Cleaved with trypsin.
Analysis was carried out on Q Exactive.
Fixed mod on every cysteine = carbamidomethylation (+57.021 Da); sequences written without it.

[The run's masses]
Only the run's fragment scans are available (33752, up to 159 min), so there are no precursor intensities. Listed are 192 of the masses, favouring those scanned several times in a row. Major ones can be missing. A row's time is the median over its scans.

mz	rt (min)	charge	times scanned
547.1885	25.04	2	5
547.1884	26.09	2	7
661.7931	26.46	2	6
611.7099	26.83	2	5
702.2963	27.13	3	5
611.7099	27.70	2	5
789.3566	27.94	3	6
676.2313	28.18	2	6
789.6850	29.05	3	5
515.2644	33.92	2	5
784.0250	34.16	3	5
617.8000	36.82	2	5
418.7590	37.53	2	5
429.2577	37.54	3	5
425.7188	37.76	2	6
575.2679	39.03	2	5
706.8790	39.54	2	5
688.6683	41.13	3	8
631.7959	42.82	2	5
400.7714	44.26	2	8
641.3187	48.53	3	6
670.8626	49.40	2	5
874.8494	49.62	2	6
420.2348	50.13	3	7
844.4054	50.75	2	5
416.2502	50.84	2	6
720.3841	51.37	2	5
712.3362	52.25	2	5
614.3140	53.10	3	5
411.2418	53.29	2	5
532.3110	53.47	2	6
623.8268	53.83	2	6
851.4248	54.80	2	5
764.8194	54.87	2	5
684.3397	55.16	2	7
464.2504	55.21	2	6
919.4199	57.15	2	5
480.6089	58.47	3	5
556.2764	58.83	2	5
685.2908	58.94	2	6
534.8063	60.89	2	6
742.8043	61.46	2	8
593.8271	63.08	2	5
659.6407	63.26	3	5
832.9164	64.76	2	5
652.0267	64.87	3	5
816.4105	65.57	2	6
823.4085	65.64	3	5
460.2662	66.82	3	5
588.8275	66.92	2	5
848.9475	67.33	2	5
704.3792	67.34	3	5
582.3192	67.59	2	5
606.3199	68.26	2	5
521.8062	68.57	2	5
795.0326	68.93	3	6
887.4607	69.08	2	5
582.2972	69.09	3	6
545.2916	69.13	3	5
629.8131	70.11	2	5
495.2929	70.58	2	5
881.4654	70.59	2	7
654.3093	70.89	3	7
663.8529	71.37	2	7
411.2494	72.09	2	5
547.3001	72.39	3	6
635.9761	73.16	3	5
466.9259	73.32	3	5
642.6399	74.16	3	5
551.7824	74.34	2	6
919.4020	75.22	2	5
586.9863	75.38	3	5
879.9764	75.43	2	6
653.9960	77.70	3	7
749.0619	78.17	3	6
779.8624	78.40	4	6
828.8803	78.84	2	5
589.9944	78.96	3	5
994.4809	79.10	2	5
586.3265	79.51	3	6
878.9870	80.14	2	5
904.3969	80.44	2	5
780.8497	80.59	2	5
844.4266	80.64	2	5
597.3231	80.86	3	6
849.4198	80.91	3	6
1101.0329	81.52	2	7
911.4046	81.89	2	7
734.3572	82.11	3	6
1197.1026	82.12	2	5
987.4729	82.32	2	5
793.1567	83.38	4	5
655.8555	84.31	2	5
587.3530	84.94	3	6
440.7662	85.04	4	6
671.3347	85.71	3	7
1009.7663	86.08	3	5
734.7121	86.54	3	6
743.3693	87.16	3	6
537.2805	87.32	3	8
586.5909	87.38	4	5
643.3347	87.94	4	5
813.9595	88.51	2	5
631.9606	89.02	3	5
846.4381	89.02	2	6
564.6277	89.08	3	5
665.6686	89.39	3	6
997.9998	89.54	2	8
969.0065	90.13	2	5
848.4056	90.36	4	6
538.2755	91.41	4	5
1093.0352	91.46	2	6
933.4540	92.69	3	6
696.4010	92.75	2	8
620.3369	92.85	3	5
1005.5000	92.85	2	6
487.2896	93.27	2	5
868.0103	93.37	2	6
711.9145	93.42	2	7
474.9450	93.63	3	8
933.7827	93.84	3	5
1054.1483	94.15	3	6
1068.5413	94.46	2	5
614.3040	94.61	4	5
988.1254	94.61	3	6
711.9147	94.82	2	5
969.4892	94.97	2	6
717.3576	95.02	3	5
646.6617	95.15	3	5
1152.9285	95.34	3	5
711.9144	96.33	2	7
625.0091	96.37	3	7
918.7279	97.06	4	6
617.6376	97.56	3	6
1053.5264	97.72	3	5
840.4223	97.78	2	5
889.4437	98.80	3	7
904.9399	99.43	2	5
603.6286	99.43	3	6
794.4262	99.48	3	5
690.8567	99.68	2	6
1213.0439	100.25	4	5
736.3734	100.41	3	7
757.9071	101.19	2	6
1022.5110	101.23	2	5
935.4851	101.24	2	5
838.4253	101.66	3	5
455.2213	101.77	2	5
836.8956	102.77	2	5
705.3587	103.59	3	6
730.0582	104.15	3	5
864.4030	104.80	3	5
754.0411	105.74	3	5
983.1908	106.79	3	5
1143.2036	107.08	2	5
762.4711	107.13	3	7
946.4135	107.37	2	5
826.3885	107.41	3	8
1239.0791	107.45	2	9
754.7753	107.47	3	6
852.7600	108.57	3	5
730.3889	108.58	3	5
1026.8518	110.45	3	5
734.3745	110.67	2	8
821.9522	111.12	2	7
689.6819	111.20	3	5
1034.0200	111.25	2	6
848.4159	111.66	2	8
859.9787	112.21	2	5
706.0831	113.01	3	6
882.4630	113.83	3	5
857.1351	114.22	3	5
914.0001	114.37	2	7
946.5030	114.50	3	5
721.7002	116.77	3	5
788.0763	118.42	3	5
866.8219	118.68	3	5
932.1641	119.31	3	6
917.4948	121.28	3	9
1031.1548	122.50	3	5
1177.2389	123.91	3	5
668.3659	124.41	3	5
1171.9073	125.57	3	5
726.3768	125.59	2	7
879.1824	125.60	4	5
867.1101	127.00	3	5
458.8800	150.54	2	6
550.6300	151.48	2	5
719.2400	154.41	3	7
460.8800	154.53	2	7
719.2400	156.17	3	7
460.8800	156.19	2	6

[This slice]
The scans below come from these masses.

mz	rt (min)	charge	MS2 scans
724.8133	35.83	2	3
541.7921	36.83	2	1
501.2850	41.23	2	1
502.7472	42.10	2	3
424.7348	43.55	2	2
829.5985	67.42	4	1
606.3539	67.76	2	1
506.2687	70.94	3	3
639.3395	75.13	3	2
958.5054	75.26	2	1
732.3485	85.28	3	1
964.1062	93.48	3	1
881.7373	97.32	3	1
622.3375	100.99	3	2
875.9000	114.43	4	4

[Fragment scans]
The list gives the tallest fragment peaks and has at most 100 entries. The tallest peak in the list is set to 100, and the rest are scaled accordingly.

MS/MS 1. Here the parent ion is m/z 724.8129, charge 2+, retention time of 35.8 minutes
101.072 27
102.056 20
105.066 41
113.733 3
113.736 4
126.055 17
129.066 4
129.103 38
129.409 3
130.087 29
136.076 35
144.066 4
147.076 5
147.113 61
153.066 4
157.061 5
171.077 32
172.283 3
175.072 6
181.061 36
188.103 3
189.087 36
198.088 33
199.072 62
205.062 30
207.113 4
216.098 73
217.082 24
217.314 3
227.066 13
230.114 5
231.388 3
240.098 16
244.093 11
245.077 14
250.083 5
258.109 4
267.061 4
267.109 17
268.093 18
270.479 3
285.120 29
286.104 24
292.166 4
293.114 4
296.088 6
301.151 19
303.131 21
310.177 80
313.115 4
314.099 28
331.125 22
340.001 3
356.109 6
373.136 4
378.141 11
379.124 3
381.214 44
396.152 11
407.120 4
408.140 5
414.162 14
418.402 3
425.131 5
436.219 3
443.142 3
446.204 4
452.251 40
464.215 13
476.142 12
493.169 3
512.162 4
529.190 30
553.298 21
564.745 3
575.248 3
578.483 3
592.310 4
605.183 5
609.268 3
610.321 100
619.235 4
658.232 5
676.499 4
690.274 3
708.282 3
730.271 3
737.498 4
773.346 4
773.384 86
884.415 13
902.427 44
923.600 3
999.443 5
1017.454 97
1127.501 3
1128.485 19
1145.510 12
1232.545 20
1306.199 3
Rank 1: ESSQDEYGTAAYK (confidence 99%)
Explained peaks:
m/z 101.072: imm Q
m/z 102.056: a1
m/z 129.103: y1-H2O
m/z 130.087: y1-NH3
m/z 136.076: imm Y
m/z 147.076: internal-SS-CO
m/z 147.113: y1
m/z 157.061: internal-SS-H2O
m/z 175.072: internal-SS
m/z 188.103: internal-SQ-CO
m/z 189.087: a2
m/z 198.088: internal-SQ-H2O
m/z 199.072: b2-H2O
m/z 216.098: internal-SQ
m/z 217.082: b2
m/z 227.066: internal-DE-H2O
m/z 230.114: internal-GTA
m/z 244.093: internal-QD
m/z 245.077: internal-DE
m/z 285.120: internal-SSQ-H2O
m/z 286.104: b3-H2O
m/z 292.166: y2-H2O
m/z 293.114: internal-EY
m/z 301.151: internal-GTAA
m/z 303.131: internal-SSQ
m/z 310.177: y2
m/z 313.115: internal-SQD-H2O
m/z 331.125: internal-SQD
m/z 373.136: internal-QDE
m/z 381.214: y3
m/z 408.140: internal-DEY
m/z 414.162: b4-H2O
m/z 452.251: y4
m/z 529.190: b5-H2O
m/z 553.298: y5
m/z 564.745: y10-NH3++
m/z 592.310: y6-H2O
m/z 610.321: y6
m/z 658.232: b6-H2O
m/z 773.384: y7
m/z 884.415: y8-H2O
m/z 902.427: y8
m/z 999.443: y9-H2O
m/z 1017.454: y9
m/z 1127.501: y10-H2O
m/z 1128.485: y10-NH3
m/z 1145.510: y10
m/z 1232.545: y11

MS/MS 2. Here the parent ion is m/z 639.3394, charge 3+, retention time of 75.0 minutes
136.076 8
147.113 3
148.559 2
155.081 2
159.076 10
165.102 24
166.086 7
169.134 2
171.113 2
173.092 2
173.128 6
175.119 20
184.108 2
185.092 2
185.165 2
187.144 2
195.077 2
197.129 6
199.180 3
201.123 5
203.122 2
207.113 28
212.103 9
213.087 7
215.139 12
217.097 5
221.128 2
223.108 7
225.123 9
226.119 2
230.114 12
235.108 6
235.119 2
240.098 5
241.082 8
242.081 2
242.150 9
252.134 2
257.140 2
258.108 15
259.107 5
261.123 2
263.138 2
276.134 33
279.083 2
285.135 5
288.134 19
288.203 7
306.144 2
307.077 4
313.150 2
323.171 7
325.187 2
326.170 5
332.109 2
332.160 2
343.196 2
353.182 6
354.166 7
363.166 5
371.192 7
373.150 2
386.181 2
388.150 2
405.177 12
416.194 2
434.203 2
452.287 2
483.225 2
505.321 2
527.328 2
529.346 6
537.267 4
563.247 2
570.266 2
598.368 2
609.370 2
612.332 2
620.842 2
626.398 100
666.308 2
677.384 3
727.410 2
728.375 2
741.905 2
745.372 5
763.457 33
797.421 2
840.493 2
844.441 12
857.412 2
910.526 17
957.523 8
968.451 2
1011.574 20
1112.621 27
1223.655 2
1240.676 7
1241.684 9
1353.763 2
Rank 1: ASFQEIQTTFHPQILR (confidence 99%)
Explained peaks:
m/z 159.076: b2
m/z 175.119: y1
m/z 207.113: internal-SF-CO
m/z 212.103: internal-QT-H2O
m/z 217.097: internal-SF-H2O
m/z 226.119: internal-PQ
m/z 230.114: internal-QT
m/z 235.108: internal-SF
m/z 235.119: internal-HP
m/z 240.098: internal-QE-H2O
m/z 242.150: internal-IQ
m/z 257.140: internal-FH-CO
m/z 258.108: internal-QE
m/z 276.134: internal-FQ
m/z 285.135: internal-FH
m/z 288.134: b3-H2O
m/z 288.203: y2
m/z 306.144: b3
m/z 325.187: internal-IQT-H2O
m/z 343.196: internal-IQT
m/z 353.182: internal-QEI-H2O
m/z 363.166: internal-SFQ
m/z 371.192: internal-QEI
m/z 386.181: internal-TFH
m/z 405.177: internal-FQE
m/z 416.194: b4-H2O
m/z 434.203: b4
m/z 452.287: internal-PQIL
m/z 529.346: y4
m/z 563.247: b5
m/z 609.370: y5-NH3
m/z 612.332: y10-NH3++
m/z 620.842: y10++
m/z 626.398: y5
m/z 677.384: y11++
m/z 741.905: y12++
m/z 763.457: y6
m/z 797.421: y13-NH3++
m/z 910.526: y7
m/z 1011.574: y8
m/z 1112.621: y9
m/z 1223.655: y10-NH3
m/z 1240.676: y10
m/z 1241.684: y10 iso1
m/z 1353.763: y11

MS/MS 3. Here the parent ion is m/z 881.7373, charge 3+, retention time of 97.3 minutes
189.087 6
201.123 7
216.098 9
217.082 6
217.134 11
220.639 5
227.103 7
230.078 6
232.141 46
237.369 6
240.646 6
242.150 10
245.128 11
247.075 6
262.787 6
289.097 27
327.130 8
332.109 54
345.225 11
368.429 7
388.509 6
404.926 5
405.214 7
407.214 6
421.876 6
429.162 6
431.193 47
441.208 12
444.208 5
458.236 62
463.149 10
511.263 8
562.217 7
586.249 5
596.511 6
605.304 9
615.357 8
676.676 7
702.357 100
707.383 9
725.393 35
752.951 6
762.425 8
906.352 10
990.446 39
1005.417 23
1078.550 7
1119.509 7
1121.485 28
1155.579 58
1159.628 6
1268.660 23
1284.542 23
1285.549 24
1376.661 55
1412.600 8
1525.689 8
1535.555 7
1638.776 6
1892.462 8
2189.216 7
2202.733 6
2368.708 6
Rank 1: TDDMVESQVILQYMCQPFPEGR (confidence 99%)
Explained peaks:
m/z 189.087: a2
m/z 216.098: internal-SQ
m/z 217.082: b2
m/z 217.134: internal-PF-CO
m/z 227.103: internal-PE
m/z 232.141: y2
m/z 242.150: internal-LQ
m/z 245.128: internal-PF
m/z 247.075: internal-DM
m/z 289.097: internal-CQ
m/z 332.109: b3
m/z 405.214: internal-LQY
m/z 431.193: internal-FPEG
m/z 441.208: y4-NH3
m/z 444.208: internal-VESQ
m/z 458.236: y4
m/z 463.149: b4
m/z 562.217: b5
m/z 605.304: y5
m/z 702.357: y6
m/z 906.352: b8
m/z 990.446: y8
m/z 1005.417: b9
m/z 1121.485: y9
m/z 1284.542: y10
m/z 1285.549: y10 iso1
m/z 1412.600: y11
m/z 1525.689: y12
m/z 1638.776: y13

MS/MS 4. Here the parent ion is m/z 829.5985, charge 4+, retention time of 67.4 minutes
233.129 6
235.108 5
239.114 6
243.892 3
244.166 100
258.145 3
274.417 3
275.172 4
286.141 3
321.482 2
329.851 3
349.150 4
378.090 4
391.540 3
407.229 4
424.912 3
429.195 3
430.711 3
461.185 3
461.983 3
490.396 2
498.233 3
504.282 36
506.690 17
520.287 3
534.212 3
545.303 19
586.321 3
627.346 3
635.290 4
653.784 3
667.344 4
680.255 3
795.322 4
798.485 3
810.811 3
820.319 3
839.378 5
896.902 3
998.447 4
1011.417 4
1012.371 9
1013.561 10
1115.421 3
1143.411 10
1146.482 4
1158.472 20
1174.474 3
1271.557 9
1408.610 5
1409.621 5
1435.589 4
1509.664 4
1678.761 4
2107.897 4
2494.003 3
Rank 1: SATHTHCCGMFSFNPATHLCCNGYPYPK (confidence 99%)
Explained peaks:
m/z 235.108: internal-FS
m/z 239.114: internal-TH
m/z 244.166: y2
m/z 349.150: internal-SFN
m/z 378.090: internal-CCG
m/z 407.229: y3
m/z 498.233: b5
m/z 504.282: y4
m/z 506.690: b9++
m/z 520.287: internal-PATHL
m/z 635.290: b6
m/z 667.344: y5
m/z 680.255: b12-H2O++
m/z 795.322: b7
m/z 810.811: b14-H2O++
m/z 839.378: y14++
m/z 998.447: y8
m/z 1012.371: b9
m/z 1115.421: a10
m/z 1143.411: b10
m/z 1158.472: y9
m/z 1271.557: y10
m/z 1408.610: y11
m/z 1409.621: y11 iso1
m/z 1509.664: y12

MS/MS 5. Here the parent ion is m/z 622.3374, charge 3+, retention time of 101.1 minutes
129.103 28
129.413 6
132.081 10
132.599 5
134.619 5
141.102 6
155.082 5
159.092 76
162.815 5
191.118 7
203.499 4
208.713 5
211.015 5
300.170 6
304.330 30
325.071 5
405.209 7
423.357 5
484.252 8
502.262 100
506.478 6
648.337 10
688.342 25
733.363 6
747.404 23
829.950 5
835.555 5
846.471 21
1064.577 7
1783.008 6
Rank 1: KFTVGDVVFALWPGSNK (confidence 90%)
Explained peaks:
m/z 129.103: y1-H2O
m/z 155.082: internal-PG
m/z 159.092: imm W
m/z 300.170: internal-LW
m/z 405.209: y4
m/z 484.252: y5-H2O
m/z 502.262: y5
m/z 648.337: b6
m/z 688.342: y6
m/z 747.404: b7
m/z 846.471: b8
m/z 1064.577: b10

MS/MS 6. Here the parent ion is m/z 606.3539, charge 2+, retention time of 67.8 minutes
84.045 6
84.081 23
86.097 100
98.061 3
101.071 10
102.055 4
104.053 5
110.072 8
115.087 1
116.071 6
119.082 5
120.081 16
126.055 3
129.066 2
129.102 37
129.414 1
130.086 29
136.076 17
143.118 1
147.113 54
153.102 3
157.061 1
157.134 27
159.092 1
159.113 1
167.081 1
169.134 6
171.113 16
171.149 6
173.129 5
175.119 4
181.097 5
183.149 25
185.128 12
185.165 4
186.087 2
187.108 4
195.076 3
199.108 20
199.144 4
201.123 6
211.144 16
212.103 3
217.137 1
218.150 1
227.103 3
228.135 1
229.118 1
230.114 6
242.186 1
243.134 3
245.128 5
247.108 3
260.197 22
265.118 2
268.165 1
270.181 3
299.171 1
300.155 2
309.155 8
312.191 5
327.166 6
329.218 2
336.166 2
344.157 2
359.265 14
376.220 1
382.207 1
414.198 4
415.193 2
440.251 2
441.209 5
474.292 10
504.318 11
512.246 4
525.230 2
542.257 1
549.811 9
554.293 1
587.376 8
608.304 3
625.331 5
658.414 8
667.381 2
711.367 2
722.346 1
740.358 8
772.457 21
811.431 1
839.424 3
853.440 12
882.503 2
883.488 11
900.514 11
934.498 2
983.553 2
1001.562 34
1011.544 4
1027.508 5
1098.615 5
Rank 1: LPTQNALDVLK (confidence 99%)
Explained peaks:
m/z 84.045: imm Q-NH3
m/z 84.081: imm K-NH3
m/z 86.097: imm L/I
m/z 101.071: imm Q
m/z 129.102: y1-H2O
m/z 130.086: y1-NH3
m/z 147.113: y1
m/z 157.134: internal-AL-CO
m/z 171.113: internal-PT-CO
m/z 181.097: internal-PT-H2O
m/z 183.149: a2
m/z 185.128: internal-AL
m/z 186.087: internal-NA
m/z 199.108: internal-PT
m/z 201.123: internal-LD-CO
m/z 211.144: b2
m/z 212.103: internal-TQ-H2O
m/z 229.118: internal-LD
m/z 230.114: internal-TQ
m/z 242.186: y2-H2O
m/z 260.197: y2
m/z 299.171: internal-NAL
m/z 300.155: internal-ALD
m/z 309.155: internal-PTQ-H2O
m/z 312.191: b3
m/z 327.166: internal-PTQ
m/z 344.157: internal-TQN
m/z 359.265: y3
m/z 414.198: internal-NALD
m/z 415.193: internal-TQNA
m/z 440.251: b4
m/z 441.209: internal-PTQN
m/z 474.292: y4
m/z 512.246: internal-PTQNA
m/z 549.811: y10++
m/z 554.293: b5
m/z 587.376: y5
m/z 608.304: b6-NH3
m/z 625.331: b6
m/z 658.414: y6
m/z 772.457: y7
m/z 853.440: b8
m/z 882.503: y8-H2O
m/z 883.488: y8-NH3
m/z 900.514: y8
m/z 934.498: b9-H2O
m/z 983.553: y9-H2O
m/z 1001.562: y9
m/z 1098.615: y10

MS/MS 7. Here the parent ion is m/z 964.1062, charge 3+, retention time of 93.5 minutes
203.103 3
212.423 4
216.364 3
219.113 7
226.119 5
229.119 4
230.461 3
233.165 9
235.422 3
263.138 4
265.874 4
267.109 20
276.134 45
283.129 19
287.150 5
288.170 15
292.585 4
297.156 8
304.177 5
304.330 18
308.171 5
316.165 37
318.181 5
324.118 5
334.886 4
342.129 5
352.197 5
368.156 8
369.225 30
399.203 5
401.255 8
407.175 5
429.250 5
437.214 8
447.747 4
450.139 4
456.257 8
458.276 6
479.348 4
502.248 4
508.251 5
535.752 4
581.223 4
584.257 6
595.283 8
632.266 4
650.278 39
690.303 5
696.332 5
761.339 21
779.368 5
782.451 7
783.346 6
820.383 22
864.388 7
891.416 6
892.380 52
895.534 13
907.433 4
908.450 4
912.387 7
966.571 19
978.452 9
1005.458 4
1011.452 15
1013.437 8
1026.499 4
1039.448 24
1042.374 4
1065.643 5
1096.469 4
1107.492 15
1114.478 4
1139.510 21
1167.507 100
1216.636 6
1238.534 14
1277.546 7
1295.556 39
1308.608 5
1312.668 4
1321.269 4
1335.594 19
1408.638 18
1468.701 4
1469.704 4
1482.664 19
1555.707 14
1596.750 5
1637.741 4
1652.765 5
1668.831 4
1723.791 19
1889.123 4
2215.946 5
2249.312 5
Rank 1: FRCPEAMFQPAFLGMESAGIHETTY (confidence 99%)
Explained peaks:
m/z 203.103: internal-TT
m/z 219.113: internal-AF
m/z 226.119: internal-QP
m/z 267.109: internal-HE
m/z 276.134: internal-FQ
m/z 283.129: y2
m/z 287.150: b2-NH3
m/z 297.156: internal-QPA
m/z 304.177: b2
m/z 308.171: internal-GIH
m/z 316.165: internal-PAF
m/z 318.181: internal-FLG
m/z 368.156: internal-HET
m/z 407.175: internal-MFQ
m/z 429.250: internal-PAFL
m/z 437.214: internal-GIHE
m/z 584.257: b9++
m/z 632.266: y5-H2O
m/z 650.278: y5
m/z 690.303: b5
m/z 761.339: b6
m/z 820.383: y7
m/z 864.388: a7
m/z 891.416: y8
m/z 892.380: b7
m/z 978.452: y9
m/z 1011.452: a8
m/z 1039.448: b8
m/z 1107.492: y10
m/z 1139.510: a9
m/z 1167.507: b9
m/z 1238.534: y11
m/z 1277.546: y12-H2O
m/z 1295.556: y12
m/z 1335.594: b11
m/z 1408.638: y13
m/z 1482.664: b12
m/z 1555.707: y14
m/z 1652.765: b14
m/z 1723.791: y16

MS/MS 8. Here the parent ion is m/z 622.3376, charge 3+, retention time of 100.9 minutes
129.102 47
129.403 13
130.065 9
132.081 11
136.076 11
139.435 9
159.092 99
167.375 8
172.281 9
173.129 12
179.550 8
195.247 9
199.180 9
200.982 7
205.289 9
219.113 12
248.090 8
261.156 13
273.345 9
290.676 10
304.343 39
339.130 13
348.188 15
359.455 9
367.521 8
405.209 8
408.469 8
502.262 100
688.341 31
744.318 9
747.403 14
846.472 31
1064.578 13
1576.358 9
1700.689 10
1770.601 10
Same precursor as scan 5 and at about the same time. The peaks in common include scan 5's b7, b8, b10, y4, y5 and y6.
Rank 1: KFTVGDVVFALWPGSNK (confidence 99%)
Explained peaks:
m/z 129.102: y1-H2O
m/z 159.092: imm W
m/z 219.113: internal-FA
m/z 261.156: y2
m/z 348.188: y3
m/z 405.209: y4
m/z 502.262: y5
m/z 688.341: y6
m/z 747.403: b7
m/z 846.472: b8
m/z 1064.578: b10

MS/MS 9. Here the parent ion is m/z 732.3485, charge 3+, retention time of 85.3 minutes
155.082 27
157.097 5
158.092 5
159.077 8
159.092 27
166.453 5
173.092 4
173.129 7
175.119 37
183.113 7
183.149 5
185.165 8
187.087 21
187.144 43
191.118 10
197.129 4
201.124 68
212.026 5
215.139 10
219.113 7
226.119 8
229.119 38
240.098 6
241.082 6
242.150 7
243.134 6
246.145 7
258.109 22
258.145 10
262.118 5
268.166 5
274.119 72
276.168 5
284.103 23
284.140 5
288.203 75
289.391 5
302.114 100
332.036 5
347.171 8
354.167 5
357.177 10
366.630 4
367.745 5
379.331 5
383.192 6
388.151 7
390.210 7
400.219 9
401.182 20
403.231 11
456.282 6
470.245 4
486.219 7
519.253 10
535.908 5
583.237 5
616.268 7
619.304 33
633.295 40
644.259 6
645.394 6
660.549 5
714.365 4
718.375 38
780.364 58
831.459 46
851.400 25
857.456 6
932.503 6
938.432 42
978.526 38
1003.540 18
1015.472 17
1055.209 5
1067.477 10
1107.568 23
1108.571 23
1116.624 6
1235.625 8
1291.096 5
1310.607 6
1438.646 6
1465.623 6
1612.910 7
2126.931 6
Rank 1: DWVLDKEELESAFNENTR (confidence 99%)
Explained peaks:
m/z 158.092: y1-NH3
m/z 159.092: imm W
m/z 175.119: y1
m/z 274.119: a2
m/z 276.168: y2
m/z 284.103: b2-H2O
m/z 302.114: b2
m/z 390.210: y3
m/z 401.182: b3
m/z 456.282: internal-VLDK
m/z 519.253: y4
m/z 616.268: y5-NH3
m/z 633.295: y5
m/z 780.364: y6
m/z 851.400: y7
m/z 938.432: y8
m/z 1015.472: b8
m/z 1067.477: y9
m/z 1438.646: y12

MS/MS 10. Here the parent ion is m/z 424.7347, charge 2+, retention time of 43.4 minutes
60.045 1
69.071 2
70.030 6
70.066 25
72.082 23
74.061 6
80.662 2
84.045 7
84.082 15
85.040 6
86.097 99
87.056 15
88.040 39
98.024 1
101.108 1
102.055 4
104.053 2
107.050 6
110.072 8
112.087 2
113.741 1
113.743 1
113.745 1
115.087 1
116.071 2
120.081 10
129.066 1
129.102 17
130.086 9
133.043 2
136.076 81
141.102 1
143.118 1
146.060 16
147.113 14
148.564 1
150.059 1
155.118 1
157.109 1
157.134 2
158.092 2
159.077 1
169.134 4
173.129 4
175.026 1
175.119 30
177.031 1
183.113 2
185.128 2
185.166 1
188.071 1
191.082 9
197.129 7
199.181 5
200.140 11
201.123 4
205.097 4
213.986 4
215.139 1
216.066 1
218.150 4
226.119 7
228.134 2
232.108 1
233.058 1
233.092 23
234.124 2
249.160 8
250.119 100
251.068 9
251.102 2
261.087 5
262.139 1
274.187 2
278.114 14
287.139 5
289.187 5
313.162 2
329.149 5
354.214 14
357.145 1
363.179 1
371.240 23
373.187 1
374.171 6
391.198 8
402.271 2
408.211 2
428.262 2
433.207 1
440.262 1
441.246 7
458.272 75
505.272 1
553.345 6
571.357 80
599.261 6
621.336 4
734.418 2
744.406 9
Rank 1: NYLSPVR (confidence 99%)
Explained peaks:
m/z 60.045: imm S
m/z 70.066: imm P
m/z 72.082: imm V
m/z 86.097: imm L/I
m/z 87.056: a1
m/z 112.087: imm R-NH3
m/z 136.076: imm Y
m/z 157.109: y1-H2O
m/z 158.092: y1-NH3
m/z 169.134: internal-PV-CO
m/z 173.129: internal-LS-CO
m/z 175.119: y1
m/z 183.113: internal-LS-H2O
m/z 197.129: internal-PV
m/z 201.123: internal-LS
m/z 250.119: a2
m/z 261.087: b2-NH3
m/z 274.187: y2
m/z 278.114: b2
m/z 354.214: y3-NH3
m/z 371.240: y3
m/z 373.187: b3-H2O
m/z 374.171: b3-NH3
m/z 391.198: b3
m/z 440.262: y4-H2O
m/z 441.246: y4-NH3
m/z 458.272: y4
m/z 553.345: y5-H2O
m/z 571.357: y5
m/z 734.418: y6

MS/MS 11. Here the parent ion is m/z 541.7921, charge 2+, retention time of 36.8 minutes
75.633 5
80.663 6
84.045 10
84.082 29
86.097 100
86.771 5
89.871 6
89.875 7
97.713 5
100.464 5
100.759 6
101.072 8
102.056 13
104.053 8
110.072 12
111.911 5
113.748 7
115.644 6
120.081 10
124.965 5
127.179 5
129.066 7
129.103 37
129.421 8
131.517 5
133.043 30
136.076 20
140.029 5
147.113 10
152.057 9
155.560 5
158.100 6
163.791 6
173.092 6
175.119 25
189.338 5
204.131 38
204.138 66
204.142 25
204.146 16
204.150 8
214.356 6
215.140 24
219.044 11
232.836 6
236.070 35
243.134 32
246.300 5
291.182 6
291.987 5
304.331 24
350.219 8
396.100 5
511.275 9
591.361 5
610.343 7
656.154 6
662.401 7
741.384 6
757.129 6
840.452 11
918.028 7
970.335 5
Rank 1: LEVMVHQAR (confidence 98%)
Explained peaks:
m/z 84.045: imm E-H2O
m/z 86.097: imm L/I
m/z 101.072: imm Q
m/z 102.056: imm E
m/z 104.053: imm M
m/z 110.072: imm H
m/z 175.119: y1
m/z 215.140: a2
m/z 243.134: b2
m/z 511.275: y4
m/z 610.343: y5
m/z 741.384: y6
m/z 840.452: y7

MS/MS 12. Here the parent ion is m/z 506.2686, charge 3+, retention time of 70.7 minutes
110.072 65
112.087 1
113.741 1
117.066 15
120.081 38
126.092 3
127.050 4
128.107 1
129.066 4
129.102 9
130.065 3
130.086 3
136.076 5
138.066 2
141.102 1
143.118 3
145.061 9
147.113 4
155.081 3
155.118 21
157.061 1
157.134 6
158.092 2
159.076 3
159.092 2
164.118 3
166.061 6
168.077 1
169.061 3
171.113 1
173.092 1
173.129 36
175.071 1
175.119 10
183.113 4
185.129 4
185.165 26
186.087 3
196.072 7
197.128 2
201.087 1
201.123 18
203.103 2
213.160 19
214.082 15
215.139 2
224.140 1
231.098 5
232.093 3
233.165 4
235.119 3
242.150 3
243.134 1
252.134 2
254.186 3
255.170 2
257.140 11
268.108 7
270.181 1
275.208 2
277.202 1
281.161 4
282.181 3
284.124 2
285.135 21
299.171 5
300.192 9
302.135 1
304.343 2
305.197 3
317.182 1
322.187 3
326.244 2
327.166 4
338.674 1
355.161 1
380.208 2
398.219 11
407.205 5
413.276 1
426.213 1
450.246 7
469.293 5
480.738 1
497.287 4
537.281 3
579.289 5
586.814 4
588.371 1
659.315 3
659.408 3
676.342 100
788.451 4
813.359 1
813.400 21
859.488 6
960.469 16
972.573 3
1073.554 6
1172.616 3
Rank 1: GSSIVLFHPEQFR (confidence 99%)
Explained peaks:
m/z 110.072: imm H
m/z 112.087: imm R-NH3
m/z 117.066: a2
m/z 120.081: imm F
m/z 127.050: b2-H2O
m/z 145.061: b2
m/z 157.061: internal-SS-H2O
m/z 158.092: y1-NH3
m/z 173.129: internal-SI-CO
m/z 175.071: internal-SS
m/z 175.119: y1
m/z 183.113: internal-SI-H2O
m/z 185.165: internal-IV-CO
m/z 201.123: internal-SI
m/z 213.160: internal-IV
m/z 214.082: b3-H2O
m/z 232.093: b3
m/z 235.119: internal-HP
m/z 257.140: internal-FH-CO
m/z 282.181: internal-SIV-H2O
m/z 285.135: internal-FH
m/z 300.192: internal-SIV
m/z 322.187: y2
m/z 326.244: internal-IVL
m/z 327.166: b4-H2O
m/z 338.674: y5++
m/z 355.161: internal-PEQ
m/z 398.219: internal-LFH
m/z 407.205: y6++
m/z 413.276: internal-SIVL
m/z 450.246: y3
m/z 480.738: y7++
m/z 497.287: internal-VLFH
m/z 537.281: y8++
m/z 579.289: y4
m/z 586.814: y9++
m/z 659.315: y5-NH3
m/z 676.342: y5
m/z 813.400: y6
m/z 960.469: y7
m/z 1073.554: y8
m/z 1172.616: y9

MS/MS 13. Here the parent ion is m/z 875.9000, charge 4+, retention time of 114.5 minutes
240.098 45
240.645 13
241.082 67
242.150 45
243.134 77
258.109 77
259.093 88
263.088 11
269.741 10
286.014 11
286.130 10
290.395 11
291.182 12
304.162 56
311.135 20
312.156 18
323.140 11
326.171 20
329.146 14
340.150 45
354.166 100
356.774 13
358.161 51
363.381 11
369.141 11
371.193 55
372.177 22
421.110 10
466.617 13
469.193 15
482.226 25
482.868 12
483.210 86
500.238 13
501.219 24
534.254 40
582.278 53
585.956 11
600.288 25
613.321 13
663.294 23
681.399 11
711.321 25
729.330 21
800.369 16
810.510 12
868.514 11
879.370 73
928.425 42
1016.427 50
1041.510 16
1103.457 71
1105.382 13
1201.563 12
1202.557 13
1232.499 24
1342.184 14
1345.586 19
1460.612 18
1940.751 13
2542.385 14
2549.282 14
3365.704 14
Rank 1: EIEEVEAQLQELEQELEDLESHSEETEER isolated at M+1 (confidence 99%)
Explained peaks:
m/z 240.098: internal-QE-H2O
m/z 241.082: internal-EE-H2O
m/z 242.150: internal-QL
m/z 243.134: b2
m/z 258.109: internal-QE
m/z 259.093: internal-EE
m/z 304.162: y2
m/z 311.135: internal-EAQ-H2O
m/z 329.146: internal-EAQ
m/z 340.150: internal-EEV-H2O
m/z 354.166: b3-H2O
m/z 358.161: internal-EEV
m/z 371.193: internal-LQE
m/z 372.177: b3
m/z 483.210: b4-H2O
m/z 500.238: internal-QELE
m/z 501.219: b4
m/z 534.254: y4
m/z 582.278: b5-H2O
m/z 600.288: b5
m/z 663.294: y5
m/z 711.321: b6-H2O
m/z 729.330: b6
m/z 800.369: b7
m/z 879.370: y7
m/z 928.425: b8
m/z 1016.427: y8
m/z 1041.510: b9
m/z 1103.457: y9
m/z 1232.499: y10
m/z 1345.586: y11
m/z 1460.612: y12

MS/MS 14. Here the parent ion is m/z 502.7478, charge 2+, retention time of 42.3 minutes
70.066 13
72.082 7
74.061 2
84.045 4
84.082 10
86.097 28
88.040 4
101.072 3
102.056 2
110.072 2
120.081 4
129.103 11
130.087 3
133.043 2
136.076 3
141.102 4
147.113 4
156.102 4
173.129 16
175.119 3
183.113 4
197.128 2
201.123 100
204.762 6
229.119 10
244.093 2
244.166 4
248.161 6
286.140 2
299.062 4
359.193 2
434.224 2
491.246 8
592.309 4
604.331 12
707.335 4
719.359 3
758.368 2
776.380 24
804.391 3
Rank 1: DIGDLGGETK (confidence 99%)
Explained peaks:
m/z 74.061: imm T
m/z 84.045: imm E-H2O
m/z 84.082: imm K-NH3
m/z 86.097: imm L/I
m/z 88.040: a1
m/z 102.056: imm E
m/z 129.103: y1-H2O
m/z 130.087: y1-NH3
m/z 147.113: y1
m/z 201.123: a2
m/z 229.119: b2
m/z 244.093: internal-GGE
m/z 248.161: y2
m/z 286.140: b3
m/z 359.193: y3-H2O
m/z 434.224: y4
m/z 491.246: y5
m/z 604.331: y6
m/z 719.359: y7
m/z 758.368: y8-H2O
m/z 776.380: y8

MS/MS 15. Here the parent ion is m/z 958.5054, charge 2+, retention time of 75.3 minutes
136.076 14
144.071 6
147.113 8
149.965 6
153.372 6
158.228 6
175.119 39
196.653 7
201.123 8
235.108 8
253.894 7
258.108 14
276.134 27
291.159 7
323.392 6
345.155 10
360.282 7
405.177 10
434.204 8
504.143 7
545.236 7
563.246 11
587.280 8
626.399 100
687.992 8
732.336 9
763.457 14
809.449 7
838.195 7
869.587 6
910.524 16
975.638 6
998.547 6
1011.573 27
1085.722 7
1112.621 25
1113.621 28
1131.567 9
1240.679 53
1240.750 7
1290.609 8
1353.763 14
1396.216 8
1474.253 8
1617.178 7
The same neutral mass as scan 2, at another charge and at about the same time. Shared peaks include that scan's y1, y5, y6, y7, y8, y9, y10 and y11.
Rank 1: ASFQEIQTTFHPQILR (confidence 99%)
Explained peaks:
m/z 175.119: y1
m/z 235.108: internal-SF
m/z 258.108: internal-QE
m/z 276.134: internal-FQ
m/z 405.177: internal-FQE
m/z 434.204: b4
m/z 545.236: b5-H2O
m/z 563.246: b5
m/z 626.399: y5
m/z 763.457: y6
m/z 910.524: y7
m/z 1011.573: y8
m/z 1112.621: y9
m/z 1113.621: y9 iso1
m/z 1240.679: y10
m/z 1290.609: b11
m/z 1353.763: y11

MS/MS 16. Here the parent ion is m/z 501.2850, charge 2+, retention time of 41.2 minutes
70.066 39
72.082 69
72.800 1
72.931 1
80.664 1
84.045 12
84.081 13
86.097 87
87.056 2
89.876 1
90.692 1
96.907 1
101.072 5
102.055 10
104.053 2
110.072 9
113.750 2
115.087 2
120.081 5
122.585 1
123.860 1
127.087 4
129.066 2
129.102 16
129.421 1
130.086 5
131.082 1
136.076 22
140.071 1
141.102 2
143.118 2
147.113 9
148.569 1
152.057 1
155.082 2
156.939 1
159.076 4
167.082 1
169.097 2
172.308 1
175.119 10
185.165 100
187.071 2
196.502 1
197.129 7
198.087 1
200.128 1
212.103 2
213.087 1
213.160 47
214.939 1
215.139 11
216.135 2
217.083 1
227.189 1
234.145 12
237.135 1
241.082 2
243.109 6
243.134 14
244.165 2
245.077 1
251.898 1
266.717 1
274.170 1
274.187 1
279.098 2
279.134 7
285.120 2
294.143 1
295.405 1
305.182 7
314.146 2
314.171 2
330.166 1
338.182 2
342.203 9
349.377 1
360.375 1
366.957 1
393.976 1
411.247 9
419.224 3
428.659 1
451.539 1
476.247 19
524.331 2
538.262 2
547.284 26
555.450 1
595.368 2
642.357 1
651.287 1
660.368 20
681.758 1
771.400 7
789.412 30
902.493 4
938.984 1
Rank 1: VLELAGNASK (confidence 99%)
Explained peaks:
m/z 72.082: imm V
m/z 84.045: imm E-H2O
m/z 84.081: imm K-NH3
m/z 86.097: imm L/I
m/z 87.056: imm N
m/z 101.072: internal-AG-CO
m/z 102.055: imm E
m/z 129.066: internal-AG
m/z 129.102: y1-H2O
m/z 130.086: y1-NH3
m/z 131.082: internal-AS-CO
m/z 147.113: y1
m/z 159.076: internal-AS
m/z 185.165: a2
m/z 213.160: b2
m/z 215.139: internal-LE-CO
m/z 216.135: y2-H2O
m/z 234.145: y2
m/z 243.109: internal-AGN
m/z 243.134: internal-LE
m/z 305.182: y3
m/z 314.146: internal-AGNA
m/z 314.171: internal-ELA
m/z 342.203: b3
m/z 419.224: y4
m/z 476.247: y5
m/z 547.284: y6
m/z 642.357: y7-H2O
m/z 660.368: y7
m/z 771.400: y8-H2O
m/z 789.412: y8
m/z 902.493: y9

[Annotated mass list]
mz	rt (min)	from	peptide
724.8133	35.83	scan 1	ESSQDEYGTAAYK
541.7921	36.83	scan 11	LEVMVHQAR
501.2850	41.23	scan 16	VLELAGNASK
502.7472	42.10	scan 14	DIGDLGGETK
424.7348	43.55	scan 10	NYLSPVR
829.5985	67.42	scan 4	SATHTHCCGMFSFNPATHLCCNGYPYPK
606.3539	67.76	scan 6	LPTQNALDVLK
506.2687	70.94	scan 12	GSSIVLFHPEQFR
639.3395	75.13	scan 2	ASFQEIQTTFHPQILR
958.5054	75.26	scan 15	ASFQEIQTTFHPQILR
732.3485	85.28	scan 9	DWVLDKEELESAFNENTR
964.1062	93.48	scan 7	FRCPEAMFQPAFLGMESAGIHETTY
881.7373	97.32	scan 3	TDDMVESQVILQYMCQPFPEGR
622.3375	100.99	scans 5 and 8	KFTVGDVVFALWPGSNK
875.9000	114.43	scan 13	EIEEVEAQLQELEQELEDLESHSEETEER isolated at M+1